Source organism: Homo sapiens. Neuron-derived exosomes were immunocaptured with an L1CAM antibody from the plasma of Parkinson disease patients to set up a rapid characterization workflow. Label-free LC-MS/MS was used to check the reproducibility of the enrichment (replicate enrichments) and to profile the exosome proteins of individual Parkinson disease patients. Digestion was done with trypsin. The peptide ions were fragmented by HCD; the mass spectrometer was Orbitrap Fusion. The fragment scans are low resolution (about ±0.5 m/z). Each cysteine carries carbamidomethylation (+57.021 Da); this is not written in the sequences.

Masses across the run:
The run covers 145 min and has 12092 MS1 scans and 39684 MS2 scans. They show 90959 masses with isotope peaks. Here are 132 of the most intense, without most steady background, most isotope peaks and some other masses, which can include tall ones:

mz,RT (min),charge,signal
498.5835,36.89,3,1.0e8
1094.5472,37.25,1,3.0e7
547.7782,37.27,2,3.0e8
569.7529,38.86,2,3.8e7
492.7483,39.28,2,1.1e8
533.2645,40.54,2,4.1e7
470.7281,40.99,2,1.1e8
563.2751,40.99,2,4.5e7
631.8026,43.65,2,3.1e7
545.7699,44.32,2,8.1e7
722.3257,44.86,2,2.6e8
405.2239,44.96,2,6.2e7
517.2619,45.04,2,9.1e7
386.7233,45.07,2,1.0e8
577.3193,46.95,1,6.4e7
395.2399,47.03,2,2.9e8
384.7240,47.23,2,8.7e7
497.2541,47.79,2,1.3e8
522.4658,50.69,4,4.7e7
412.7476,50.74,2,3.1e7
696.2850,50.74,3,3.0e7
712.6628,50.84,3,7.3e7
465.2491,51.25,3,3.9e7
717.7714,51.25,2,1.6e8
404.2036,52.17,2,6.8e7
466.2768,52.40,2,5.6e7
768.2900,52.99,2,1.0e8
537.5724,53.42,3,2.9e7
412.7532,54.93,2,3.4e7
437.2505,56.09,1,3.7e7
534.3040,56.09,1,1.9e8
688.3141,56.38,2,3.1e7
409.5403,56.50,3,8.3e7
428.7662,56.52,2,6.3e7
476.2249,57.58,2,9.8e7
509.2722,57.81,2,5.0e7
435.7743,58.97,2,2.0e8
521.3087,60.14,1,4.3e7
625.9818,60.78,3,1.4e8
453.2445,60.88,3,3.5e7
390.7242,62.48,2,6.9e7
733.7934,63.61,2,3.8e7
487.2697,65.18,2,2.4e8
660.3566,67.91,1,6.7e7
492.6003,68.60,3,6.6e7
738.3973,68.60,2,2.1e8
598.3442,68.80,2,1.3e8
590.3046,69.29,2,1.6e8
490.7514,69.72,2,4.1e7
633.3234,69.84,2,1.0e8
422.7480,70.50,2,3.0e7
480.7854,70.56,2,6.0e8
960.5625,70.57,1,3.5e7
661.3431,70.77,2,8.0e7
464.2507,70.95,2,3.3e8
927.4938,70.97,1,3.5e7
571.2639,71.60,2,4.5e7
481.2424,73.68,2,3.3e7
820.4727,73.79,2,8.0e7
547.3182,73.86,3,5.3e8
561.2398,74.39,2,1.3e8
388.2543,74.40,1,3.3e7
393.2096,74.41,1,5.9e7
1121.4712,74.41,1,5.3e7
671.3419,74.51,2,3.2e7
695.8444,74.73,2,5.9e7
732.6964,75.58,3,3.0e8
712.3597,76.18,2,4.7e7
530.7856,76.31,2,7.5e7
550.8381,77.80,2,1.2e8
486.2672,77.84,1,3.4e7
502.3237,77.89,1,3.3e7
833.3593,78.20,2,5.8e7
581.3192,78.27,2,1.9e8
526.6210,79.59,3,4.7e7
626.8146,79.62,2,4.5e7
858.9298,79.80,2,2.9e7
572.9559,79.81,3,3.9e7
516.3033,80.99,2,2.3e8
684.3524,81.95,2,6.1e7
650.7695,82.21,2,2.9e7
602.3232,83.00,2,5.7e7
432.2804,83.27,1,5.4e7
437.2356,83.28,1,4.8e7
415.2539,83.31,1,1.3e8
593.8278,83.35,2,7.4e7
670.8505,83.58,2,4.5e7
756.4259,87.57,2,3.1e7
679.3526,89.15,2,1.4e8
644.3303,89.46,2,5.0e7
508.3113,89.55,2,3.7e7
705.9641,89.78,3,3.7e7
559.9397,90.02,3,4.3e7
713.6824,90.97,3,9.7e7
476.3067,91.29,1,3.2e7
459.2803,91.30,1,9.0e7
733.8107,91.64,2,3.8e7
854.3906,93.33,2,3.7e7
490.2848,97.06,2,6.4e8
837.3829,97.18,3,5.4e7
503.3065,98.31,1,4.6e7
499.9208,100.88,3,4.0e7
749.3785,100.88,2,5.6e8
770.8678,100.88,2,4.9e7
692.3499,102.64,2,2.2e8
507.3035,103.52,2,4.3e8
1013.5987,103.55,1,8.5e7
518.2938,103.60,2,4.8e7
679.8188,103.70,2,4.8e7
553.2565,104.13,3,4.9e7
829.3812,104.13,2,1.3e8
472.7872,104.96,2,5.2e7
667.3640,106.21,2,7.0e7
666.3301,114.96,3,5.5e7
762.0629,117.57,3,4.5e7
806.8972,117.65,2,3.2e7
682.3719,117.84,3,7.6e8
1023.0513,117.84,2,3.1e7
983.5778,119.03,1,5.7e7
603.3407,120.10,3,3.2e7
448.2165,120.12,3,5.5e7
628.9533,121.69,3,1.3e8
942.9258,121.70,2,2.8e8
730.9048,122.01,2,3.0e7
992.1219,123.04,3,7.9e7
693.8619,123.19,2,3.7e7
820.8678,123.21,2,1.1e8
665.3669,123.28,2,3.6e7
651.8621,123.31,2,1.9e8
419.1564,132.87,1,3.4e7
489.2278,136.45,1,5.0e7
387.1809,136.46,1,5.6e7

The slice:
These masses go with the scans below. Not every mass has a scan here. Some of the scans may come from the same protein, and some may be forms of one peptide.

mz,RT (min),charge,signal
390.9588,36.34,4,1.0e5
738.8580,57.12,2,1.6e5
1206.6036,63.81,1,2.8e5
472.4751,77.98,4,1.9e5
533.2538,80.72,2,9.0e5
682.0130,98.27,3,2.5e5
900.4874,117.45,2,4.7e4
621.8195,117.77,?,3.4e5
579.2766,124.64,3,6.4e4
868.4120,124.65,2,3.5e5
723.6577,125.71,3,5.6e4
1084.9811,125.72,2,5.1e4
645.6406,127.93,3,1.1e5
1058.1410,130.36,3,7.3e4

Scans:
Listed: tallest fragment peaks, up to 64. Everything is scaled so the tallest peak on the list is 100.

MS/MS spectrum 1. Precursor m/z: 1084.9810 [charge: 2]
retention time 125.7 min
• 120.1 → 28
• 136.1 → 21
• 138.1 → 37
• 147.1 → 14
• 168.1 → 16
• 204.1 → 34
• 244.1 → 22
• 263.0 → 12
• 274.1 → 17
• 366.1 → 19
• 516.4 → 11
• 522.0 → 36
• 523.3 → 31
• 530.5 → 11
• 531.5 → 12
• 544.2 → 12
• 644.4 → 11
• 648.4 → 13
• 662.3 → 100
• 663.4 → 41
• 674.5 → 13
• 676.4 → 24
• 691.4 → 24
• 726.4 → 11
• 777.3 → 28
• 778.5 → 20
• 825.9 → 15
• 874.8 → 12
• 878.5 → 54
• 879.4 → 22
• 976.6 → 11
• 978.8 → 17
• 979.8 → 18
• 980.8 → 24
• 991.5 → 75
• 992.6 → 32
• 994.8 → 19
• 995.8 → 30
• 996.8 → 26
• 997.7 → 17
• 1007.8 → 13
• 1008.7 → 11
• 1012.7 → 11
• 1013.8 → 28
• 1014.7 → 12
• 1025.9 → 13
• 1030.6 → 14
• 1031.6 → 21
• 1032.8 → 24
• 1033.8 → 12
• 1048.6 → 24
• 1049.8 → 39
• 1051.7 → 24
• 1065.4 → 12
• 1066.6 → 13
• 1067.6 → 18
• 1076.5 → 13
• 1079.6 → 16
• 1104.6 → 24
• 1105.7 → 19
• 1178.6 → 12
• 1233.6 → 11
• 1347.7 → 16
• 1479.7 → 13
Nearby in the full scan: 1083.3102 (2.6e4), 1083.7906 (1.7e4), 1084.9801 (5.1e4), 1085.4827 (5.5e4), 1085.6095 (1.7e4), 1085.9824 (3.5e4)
Matches:
1. GLFDEEMNEILTDPSDDTK [0.99]
From: Plectin (PLEC, Q15149)
Interpreted peaks: 662.3 -> y6+, 991.5 -> y9+, 878.5 -> y8+, 663.4 -> y6+ M+1, 992.6 -> y9+ M+1, 777.3 -> y7+, 120.1 -> imm F, 1104.6 -> y10+, 691.4 -> b6+, 879.4 -> y8+ M+1, 1105.7 -> y10+ M+1, 1347.7 -> y12+, 147.1 -> y1+, 1479.7 -> a13+, 674.5 -> y12++, 1065.4 -> b9+, 1178.6 -> b10+, 1233.6 -> y11+, 644.4 -> y6-H2O+

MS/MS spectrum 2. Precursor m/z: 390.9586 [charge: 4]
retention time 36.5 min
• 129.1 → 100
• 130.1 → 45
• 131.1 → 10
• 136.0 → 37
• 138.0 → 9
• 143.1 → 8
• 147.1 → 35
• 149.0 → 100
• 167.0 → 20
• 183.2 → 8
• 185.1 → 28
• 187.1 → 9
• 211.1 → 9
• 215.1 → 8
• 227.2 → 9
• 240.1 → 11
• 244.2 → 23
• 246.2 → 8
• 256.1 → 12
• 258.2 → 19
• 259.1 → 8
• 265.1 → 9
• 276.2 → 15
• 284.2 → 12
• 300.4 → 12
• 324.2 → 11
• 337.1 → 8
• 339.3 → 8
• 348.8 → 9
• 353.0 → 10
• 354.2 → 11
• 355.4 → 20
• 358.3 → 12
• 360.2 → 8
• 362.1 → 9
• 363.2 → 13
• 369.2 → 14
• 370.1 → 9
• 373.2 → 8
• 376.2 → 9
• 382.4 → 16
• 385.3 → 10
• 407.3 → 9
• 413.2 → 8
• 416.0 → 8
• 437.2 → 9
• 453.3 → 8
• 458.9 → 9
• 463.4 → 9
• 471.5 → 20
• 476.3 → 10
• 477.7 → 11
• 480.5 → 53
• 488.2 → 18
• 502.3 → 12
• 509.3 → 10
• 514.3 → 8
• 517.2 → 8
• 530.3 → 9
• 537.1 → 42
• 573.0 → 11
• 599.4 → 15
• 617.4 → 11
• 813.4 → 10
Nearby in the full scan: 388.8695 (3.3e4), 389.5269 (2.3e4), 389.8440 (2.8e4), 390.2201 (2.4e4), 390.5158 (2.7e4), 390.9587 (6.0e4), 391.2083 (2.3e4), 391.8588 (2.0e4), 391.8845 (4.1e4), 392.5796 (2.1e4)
Matches:
1. EGLTSIEEVTKNLQ [0.90]
From: Plectin (PLEC, Q15149)
Interpreted peaks: 129.1 -> y1-H2O+, 537.1 -> y9++, 147.1 -> y1+, 488.2 -> b5+, 300.4 -> b3+, 502.3 -> y4+, 187.1 -> b2+, 530.3 -> b10++

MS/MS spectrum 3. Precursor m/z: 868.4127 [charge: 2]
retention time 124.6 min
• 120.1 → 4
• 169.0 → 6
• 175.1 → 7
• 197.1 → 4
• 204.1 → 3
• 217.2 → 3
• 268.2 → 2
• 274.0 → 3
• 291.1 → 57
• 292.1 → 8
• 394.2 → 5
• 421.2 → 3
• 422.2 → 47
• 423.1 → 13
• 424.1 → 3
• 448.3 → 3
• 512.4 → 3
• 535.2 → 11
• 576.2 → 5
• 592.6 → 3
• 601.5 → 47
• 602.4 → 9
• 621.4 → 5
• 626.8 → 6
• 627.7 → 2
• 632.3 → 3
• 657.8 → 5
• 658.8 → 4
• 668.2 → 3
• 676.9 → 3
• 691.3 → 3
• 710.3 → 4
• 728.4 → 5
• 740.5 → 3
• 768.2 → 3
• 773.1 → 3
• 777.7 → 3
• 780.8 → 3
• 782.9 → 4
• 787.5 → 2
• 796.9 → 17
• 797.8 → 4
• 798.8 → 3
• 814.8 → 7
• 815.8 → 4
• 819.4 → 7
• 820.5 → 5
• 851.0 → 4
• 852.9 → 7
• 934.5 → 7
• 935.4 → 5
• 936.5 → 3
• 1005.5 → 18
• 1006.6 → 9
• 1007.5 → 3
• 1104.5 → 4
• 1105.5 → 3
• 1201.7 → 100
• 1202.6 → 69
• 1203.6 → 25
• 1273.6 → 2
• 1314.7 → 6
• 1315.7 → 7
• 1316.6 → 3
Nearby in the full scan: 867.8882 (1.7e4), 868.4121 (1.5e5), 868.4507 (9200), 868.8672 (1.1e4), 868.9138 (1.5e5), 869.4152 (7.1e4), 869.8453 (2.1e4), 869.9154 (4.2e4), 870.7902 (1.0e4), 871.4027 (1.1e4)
Matches:
1. (+27.99)-YVMLPVADQDQCIR [0.85]
2. something else [0.15]
From: Haptoglobin (HP, P00738)
Interpreted peaks: 1201.7 -> y10+, 1202.6 -> y10+ M+1, 291.1 -> b2+, 601.5 -> y10++, 422.2 -> b3+, 1005.5 -> y8+, 423.1 -> b3+ M+1, 535.2 -> b4+, 1006.6 -> y8+ M+1, 934.5 -> y7+, 175.1 -> y1+, 819.4 -> y6+, 1314.7 -> y11+, 394.2 -> a3+, 576.2 -> y4+, 935.4 -> y7+ M+1, 1104.5 -> y9+, 691.3 -> y5+, 448.3 -> y3+, 1105.5 -> y9+ M+1, 632.3 -> b5+

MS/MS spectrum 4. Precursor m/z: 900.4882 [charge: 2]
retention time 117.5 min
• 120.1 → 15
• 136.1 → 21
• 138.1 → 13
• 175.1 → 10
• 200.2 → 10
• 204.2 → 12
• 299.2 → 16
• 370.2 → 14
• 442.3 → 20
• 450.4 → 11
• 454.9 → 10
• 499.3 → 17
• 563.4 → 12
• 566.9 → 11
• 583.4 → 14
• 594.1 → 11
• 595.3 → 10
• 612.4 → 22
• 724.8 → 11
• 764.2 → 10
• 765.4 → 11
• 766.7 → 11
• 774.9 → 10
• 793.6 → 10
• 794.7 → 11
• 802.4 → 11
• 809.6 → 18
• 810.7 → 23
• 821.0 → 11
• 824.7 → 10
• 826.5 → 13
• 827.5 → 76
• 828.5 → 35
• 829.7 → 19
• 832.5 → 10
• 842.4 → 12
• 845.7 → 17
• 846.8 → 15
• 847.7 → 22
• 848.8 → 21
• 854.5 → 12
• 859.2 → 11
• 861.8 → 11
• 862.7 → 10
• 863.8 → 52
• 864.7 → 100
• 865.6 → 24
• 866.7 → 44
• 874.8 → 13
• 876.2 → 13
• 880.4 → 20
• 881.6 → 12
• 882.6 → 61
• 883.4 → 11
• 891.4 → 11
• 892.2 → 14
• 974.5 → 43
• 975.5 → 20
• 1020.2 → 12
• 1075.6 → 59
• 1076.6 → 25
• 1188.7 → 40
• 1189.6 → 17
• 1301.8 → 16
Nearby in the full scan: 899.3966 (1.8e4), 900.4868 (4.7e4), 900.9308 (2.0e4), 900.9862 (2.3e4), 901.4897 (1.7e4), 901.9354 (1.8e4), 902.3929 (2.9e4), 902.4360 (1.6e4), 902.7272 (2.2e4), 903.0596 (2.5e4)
Matches:
1. GIQAELLTFPNSSPGLR [0.99]
From: Cadherin-1 (CDH1, P12830)
Interpreted peaks: 827.5 -> y8+, 1075.6 -> y10+, 974.5 -> y9+, 1188.7 -> y11+, 828.5 -> y8+ M+1, 1076.6 -> y10+ M+1, 612.4 -> b6+, 442.3 -> y4+, 975.5 -> y9+ M+1, 499.3 -> b5+, 1189.6 -> y11+ M+1, 1301.8 -> y12+, 299.2 -> b3+, 120.1 -> imm F, 370.2 -> b4+, 826.5 -> b8+, 891.4 -> p-H2O++, 175.1 -> y1+

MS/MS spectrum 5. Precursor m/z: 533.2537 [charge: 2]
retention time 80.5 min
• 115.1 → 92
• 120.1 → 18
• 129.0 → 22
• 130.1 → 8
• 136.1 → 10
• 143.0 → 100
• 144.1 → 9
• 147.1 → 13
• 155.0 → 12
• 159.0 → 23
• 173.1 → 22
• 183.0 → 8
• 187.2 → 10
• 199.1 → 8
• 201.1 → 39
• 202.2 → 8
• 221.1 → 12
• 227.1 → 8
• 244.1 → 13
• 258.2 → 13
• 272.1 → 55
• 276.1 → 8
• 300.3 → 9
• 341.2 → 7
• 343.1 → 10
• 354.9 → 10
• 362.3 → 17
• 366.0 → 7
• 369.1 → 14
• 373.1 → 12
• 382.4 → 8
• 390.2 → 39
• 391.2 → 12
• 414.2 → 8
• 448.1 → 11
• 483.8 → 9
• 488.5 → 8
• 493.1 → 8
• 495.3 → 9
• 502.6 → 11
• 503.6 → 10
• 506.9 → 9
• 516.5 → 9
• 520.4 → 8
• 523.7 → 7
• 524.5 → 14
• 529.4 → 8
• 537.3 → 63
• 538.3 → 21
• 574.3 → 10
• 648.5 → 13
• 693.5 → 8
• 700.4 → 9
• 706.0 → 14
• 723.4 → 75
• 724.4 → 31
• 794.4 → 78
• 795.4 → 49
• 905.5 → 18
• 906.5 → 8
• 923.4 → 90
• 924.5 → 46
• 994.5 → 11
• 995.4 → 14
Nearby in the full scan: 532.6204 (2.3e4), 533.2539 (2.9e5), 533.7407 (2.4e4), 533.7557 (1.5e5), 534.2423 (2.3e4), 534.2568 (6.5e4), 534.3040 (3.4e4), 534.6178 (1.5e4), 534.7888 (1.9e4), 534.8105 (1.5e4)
Matches:
1. EAATRNM(+15.99)EK [0.98]
From: Mitotic spindle assembly checkpoint protein MAD2B (MAD2L2, Q9UI95)
Interpreted peaks: 794.4 -> y6+, 537.3 -> y4+, 272.1 -> b3+, 795.4 -> y6+ M+1, 201.1 -> b2+, 173.1 -> a2+, 538.3 -> y4+ M+1, 524.5 -> p-H2O++, 147.1 -> y1+, 244.1 -> a3+, 258.2 -> y2-H2O+, 373.1 -> b4+, 529.4 -> b5+, 276.1 -> y2+, 693.5 -> y5+, 183.0 -> b2-H2O+

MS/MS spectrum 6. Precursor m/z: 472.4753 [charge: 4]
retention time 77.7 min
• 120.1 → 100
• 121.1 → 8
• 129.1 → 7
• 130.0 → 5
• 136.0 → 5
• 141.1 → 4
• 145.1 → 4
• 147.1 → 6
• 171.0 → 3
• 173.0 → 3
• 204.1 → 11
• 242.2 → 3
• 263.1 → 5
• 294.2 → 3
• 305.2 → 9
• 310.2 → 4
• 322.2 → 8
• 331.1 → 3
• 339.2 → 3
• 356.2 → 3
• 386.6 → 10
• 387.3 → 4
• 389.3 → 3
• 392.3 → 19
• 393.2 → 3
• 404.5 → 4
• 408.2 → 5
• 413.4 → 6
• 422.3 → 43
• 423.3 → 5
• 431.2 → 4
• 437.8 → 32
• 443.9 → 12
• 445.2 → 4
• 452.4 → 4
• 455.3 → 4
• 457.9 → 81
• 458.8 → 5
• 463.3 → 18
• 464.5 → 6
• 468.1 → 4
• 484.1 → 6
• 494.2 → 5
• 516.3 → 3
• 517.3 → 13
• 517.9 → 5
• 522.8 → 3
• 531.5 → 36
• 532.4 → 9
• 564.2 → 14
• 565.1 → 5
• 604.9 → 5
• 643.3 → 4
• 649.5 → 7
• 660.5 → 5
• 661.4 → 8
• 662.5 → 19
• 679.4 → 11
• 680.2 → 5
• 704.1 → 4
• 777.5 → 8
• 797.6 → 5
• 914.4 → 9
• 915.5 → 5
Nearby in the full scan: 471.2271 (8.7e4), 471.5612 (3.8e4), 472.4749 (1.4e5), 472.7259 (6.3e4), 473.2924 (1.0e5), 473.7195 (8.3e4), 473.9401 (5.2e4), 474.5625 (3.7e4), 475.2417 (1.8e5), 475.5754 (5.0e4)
Matches:
1. HRHPDEAAFFDTASTGK [0.99]
From: Fibrinogen alpha chain (FGA, P02671)
Interpreted peaks: 120.1 -> imm F, 457.9 -> b8++, 422.3 -> b7++, 531.5 -> b9++, 662.5 -> b11++, 392.3 -> y4+, 463.3 -> y5+, 564.2 -> y6+, 679.4 -> y7+, 204.1 -> y2+, 386.6 -> b6++, 914.4 -> b8+, 305.2 -> y3+, 661.4 -> y7-H2O+, 322.2 -> b5++, 129.1 -> y1-H2O+, 147.1 -> y1+, 604.9 -> b10++, 915.5 -> b8+ M+1, 565.1 -> y6+ M+1, 431.2 -> b3+, 643.3 -> b5+, 294.2 -> b2+, 393.2 -> y4+ M+1

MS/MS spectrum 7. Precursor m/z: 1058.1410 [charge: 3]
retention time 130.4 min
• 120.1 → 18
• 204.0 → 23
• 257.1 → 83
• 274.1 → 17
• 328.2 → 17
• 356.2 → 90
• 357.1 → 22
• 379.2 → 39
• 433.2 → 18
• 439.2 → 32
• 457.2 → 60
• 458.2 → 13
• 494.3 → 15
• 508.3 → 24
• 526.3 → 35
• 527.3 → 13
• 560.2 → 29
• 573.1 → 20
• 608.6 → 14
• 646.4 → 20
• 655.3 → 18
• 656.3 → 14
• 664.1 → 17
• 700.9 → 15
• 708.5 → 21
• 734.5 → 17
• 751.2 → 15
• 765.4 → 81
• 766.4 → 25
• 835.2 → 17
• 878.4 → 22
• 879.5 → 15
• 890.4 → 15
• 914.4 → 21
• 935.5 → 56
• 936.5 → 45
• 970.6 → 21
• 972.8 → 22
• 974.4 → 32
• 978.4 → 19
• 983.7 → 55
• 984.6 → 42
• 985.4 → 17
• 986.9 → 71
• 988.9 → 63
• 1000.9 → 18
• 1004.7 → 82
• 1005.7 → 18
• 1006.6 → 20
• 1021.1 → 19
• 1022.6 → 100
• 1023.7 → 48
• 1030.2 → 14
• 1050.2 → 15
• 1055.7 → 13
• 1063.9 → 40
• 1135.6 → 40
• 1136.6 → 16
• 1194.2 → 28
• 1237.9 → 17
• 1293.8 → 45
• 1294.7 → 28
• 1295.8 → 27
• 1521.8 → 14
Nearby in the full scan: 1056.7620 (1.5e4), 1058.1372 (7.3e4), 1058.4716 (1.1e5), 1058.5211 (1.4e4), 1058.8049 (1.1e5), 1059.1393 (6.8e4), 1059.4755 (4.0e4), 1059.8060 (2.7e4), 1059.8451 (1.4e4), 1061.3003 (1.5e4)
Matches:
1. (+27.99)-EVVTSEDGSDCPEAM(+15.99)DLGTLSGIGTLDGFR [0.80]
2. (+27.99)-EVVTSEDGSDCP(+15.99)EAMDLGTLSGIGTLDGFR [0.05]
3. something else [0.15]
From: Fibrinogen alpha chain (FGA, P02671)
Interpreted peaks (top candidate): 1022.6 -> y10+, 356.2 -> b3+, 257.1 -> b2+, 765.4 -> y7+, 457.2 -> b4+, 935.5 -> y9+, 983.7 -> y19++, 1023.7 -> y10+ M+1, 1293.8 -> y13+, 1063.9 -> y20++, 1135.6 -> y11+, 379.2 -> y3+, 526.3 -> b5-H2O+, 439.2 -> b4-H2O+, 1294.7 -> y13+ M+1, 766.4 -> y7+ M+1, 878.4 -> y8+, 357.1 -> b3+ M+1, 914.4 -> b9-H2O+, 120.1 -> imm F, 655.3 -> b6-H2O+, 835.2 -> y16++, 328.2 -> a3+, 1136.6 -> y11+ M+1, 494.3 -> y4+, 879.5 -> y8+ M+1, 1521.8 -> y15+, 458.2 -> b4+ M+1, 527.3 -> b5-H2O+ M+1

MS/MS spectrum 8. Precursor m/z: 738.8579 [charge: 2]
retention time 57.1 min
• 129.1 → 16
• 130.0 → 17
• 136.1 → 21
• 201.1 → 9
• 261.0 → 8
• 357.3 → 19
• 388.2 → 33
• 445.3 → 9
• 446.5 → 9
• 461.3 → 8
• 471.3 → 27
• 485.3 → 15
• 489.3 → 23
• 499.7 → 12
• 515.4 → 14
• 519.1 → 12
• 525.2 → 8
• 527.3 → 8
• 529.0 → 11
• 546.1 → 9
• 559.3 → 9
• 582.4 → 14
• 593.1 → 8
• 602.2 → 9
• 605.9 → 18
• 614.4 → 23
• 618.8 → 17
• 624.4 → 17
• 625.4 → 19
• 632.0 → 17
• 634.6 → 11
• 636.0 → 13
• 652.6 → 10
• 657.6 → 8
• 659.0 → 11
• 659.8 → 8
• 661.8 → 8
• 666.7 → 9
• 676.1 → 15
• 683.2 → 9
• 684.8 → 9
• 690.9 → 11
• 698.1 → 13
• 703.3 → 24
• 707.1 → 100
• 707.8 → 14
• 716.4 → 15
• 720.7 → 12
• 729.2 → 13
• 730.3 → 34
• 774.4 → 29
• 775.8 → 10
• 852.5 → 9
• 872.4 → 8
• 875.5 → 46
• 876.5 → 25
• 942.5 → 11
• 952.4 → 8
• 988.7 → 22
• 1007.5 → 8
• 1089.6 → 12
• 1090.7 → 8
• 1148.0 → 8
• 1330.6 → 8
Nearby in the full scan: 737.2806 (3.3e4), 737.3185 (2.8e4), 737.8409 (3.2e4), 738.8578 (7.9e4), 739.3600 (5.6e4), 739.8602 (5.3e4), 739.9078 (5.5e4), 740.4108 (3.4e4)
Matches:
1. (-17.03)-QEM(+15.99)TLTCEKPIK [0.99]
From: Multimerin-1 (MMRN1, Q13201)
Interpreted peaks: 875.5 -> y7+, 730.3 -> p-H2O++, 388.2 -> b3+, 774.4 -> y6+, 471.3 -> b4-H2O+, 876.5 -> y7+ M+1, 703.3 -> b6+, 489.3 -> b4+, 614.4 -> y5+, 988.7 -> y8+, 357.3 -> y3+, 618.8 -> y10++, 130.0 -> y1-NH3+, 129.1 -> y1-H2O+, 485.3 -> y4+, 1089.6 -> y9+, 602.2 -> b5+, 461.3 -> a4+, 1090.7 -> y9+ M+1, 1330.6 -> b11+

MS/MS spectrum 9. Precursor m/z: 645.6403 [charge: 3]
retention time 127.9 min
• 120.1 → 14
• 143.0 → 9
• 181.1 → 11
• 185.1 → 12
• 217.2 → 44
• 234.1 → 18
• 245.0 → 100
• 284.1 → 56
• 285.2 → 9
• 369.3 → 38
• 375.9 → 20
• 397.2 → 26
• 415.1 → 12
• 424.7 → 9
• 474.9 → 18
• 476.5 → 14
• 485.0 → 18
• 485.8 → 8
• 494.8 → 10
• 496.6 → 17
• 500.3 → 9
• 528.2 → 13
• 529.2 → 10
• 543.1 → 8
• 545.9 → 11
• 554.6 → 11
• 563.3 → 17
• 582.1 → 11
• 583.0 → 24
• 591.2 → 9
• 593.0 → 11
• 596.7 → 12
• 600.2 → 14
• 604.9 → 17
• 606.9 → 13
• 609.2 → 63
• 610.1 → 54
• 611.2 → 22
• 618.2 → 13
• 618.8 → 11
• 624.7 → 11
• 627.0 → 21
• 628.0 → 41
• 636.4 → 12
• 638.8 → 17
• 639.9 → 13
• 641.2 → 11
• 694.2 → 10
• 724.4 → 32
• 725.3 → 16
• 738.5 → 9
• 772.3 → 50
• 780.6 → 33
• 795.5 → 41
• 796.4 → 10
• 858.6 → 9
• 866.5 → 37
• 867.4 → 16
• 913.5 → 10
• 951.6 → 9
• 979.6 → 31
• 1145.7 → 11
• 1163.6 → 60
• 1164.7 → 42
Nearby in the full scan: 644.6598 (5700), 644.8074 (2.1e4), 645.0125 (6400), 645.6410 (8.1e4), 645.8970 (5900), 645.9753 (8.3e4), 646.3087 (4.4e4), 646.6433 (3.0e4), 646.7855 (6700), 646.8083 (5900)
Matches:
1. (-17.03)-QGDGFRALAGLAFCDPEK [0.80]
2. something else [0.20]
From: Up-regulator of cell proliferation (URGCP, Q8TCY9), if the peptide is right
Interpreted peaks: 245.0 -> y4++ or b5++, 284.1 -> b3+, 795.5 -> y6+, 866.5 -> y7+, 724.4 -> y13++ or b14++, 979.6 -> y8+, 867.4 -> y7+ M+1, 120.1 -> imm F, 415.1 -> b8++, 554.6 -> y10++, 796.4 -> y6+ M+1

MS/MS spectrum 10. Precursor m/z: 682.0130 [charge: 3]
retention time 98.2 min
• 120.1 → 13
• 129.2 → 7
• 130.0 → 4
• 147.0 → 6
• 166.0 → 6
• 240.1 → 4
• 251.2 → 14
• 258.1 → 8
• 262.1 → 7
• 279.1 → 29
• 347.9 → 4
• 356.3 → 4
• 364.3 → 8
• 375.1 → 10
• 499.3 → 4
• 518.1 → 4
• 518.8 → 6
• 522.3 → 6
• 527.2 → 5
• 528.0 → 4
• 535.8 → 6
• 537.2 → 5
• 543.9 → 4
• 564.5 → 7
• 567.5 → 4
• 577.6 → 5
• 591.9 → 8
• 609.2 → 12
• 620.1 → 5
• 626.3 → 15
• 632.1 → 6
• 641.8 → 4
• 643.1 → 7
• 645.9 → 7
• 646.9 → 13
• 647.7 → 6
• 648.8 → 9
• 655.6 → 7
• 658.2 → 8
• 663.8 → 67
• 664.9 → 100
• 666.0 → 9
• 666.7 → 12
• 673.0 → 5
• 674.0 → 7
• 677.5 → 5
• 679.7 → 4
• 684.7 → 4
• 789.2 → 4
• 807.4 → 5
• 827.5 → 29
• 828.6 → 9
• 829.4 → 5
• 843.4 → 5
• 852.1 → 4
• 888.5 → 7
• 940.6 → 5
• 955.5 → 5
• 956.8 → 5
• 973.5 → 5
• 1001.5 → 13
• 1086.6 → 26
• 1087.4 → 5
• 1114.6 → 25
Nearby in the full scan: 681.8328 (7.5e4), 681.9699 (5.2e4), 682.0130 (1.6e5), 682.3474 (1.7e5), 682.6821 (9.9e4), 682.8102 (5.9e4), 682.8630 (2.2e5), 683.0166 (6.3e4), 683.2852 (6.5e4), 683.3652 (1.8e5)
Matches:
1. YSLYWSKSDPVPPFISR selected as M+2 [0.60]
2. something else [0.40]
From: Cilia- and flagella-associated protein 91 (CFAP91, Q7Z4T9), if the peptide is right
Interpreted peaks: 664.9 -> y12++, 663.8 -> b11++, 1114.6 -> y10+, 251.2 -> b2+, 120.1 -> imm F, 375.1 -> y3+, 364.3 -> b3+, 522.3 -> y4+, 527.2 -> b4+

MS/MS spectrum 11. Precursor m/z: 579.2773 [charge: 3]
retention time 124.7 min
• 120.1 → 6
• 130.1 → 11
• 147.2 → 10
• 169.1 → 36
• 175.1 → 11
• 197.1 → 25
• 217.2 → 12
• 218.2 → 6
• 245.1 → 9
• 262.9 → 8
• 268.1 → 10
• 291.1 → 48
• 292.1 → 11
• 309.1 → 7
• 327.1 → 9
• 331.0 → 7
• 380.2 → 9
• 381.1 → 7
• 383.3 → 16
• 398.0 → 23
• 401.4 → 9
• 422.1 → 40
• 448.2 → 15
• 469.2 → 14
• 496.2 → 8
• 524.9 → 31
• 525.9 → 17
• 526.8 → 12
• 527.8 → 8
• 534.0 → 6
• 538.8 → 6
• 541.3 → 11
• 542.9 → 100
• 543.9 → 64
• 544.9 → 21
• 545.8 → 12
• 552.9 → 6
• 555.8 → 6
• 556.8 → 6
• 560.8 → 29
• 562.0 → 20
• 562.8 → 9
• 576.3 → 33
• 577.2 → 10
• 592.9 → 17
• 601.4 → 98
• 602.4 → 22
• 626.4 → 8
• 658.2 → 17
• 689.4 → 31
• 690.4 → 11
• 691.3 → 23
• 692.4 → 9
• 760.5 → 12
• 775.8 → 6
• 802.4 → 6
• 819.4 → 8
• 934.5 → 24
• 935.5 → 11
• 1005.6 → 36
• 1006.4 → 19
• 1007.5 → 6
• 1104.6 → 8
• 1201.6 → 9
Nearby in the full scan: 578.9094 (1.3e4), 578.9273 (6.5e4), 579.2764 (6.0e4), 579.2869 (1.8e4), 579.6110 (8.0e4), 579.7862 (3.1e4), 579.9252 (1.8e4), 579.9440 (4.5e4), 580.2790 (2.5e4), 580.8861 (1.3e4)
Same neutral mass as scan 3, in a different charge state and at about the same time. The peaks in common include that scan's y4+, y5+, y6+, y7+, y8+, y9+, y10+ and y10++.
Matches:
1. (+27.99)-YVMLPVADQDQCIR [0.80]
2. something else [0.20]
From: Haptoglobin (HP, P00738), if the peptide is right
Interpreted peaks: 601.4 -> y10++, 291.1 -> b2+, 422.1 -> b3+, 1005.6 -> y8+, 576.3 -> y4+, 934.5 -> y7+, 691.3 -> y5+, 1006.4 -> y8+ M+1, 658.2 -> y11++, 448.2 -> y3+, 175.1 -> y1+, 935.5 -> y7+ M+1, 577.2 -> y4+ M+1, 1201.6 -> y10+, 692.4 -> y5+ M+1, 819.4 -> y6+, 1104.6 -> y9+, 802.4 -> b7+, 552.9 -> y9++

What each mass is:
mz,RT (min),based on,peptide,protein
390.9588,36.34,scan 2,EGLTSIEEVTKNLQ,PLEC
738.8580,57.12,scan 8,(-17.03)-QEM(+15.99)TLTCEKPIK,MMRN1
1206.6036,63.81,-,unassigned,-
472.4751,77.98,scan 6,HRHPDEAAFFDTASTGK,FGA
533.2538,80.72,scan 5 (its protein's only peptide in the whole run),EAATRNM(+15.99)EK,MAD2L2 (rests on one peptide)
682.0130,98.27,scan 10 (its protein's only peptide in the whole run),YSLYWSKSDPVPPFISR selected as M+2 (uncertain),"CFAP91, if the peptide is right (rests on one peptide)"
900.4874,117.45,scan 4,GIQAELLTFPNSSPGLR,CDH1
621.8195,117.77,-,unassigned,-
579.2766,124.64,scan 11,(+27.99)-YVMLPVADQDQCIR (uncertain),"HP, if the peptide is right"
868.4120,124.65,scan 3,(+27.99)-YVMLPVADQDQCIR,HP
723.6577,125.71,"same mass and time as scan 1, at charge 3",GLFDEEMNEILTDPSDDTK,PLEC
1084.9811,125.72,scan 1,GLFDEEMNEILTDPSDDTK,PLEC
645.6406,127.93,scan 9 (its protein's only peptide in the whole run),(-17.03)-QGDGFRALAGLAFCDPEK (uncertain),"URGCP, if the peptide is right (rests on one peptide)"
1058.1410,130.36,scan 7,(+27.99)-EVVTSEDGSDCPEAM(+15.99)DLGTLSGIGTLDGFR (site uncertain),FGA

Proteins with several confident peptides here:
- Scans 1 and 2: 2 peptides of Plectin (PLEC, Q15149). These scans cover residues 4050-4063 and 4207-4225 of its 4684 residues.
- Scans 6 and 7: 2 peptides of Fibrinogen alpha chain (FGA, P02671). These scans cover residues 481-527 of its 866 residues.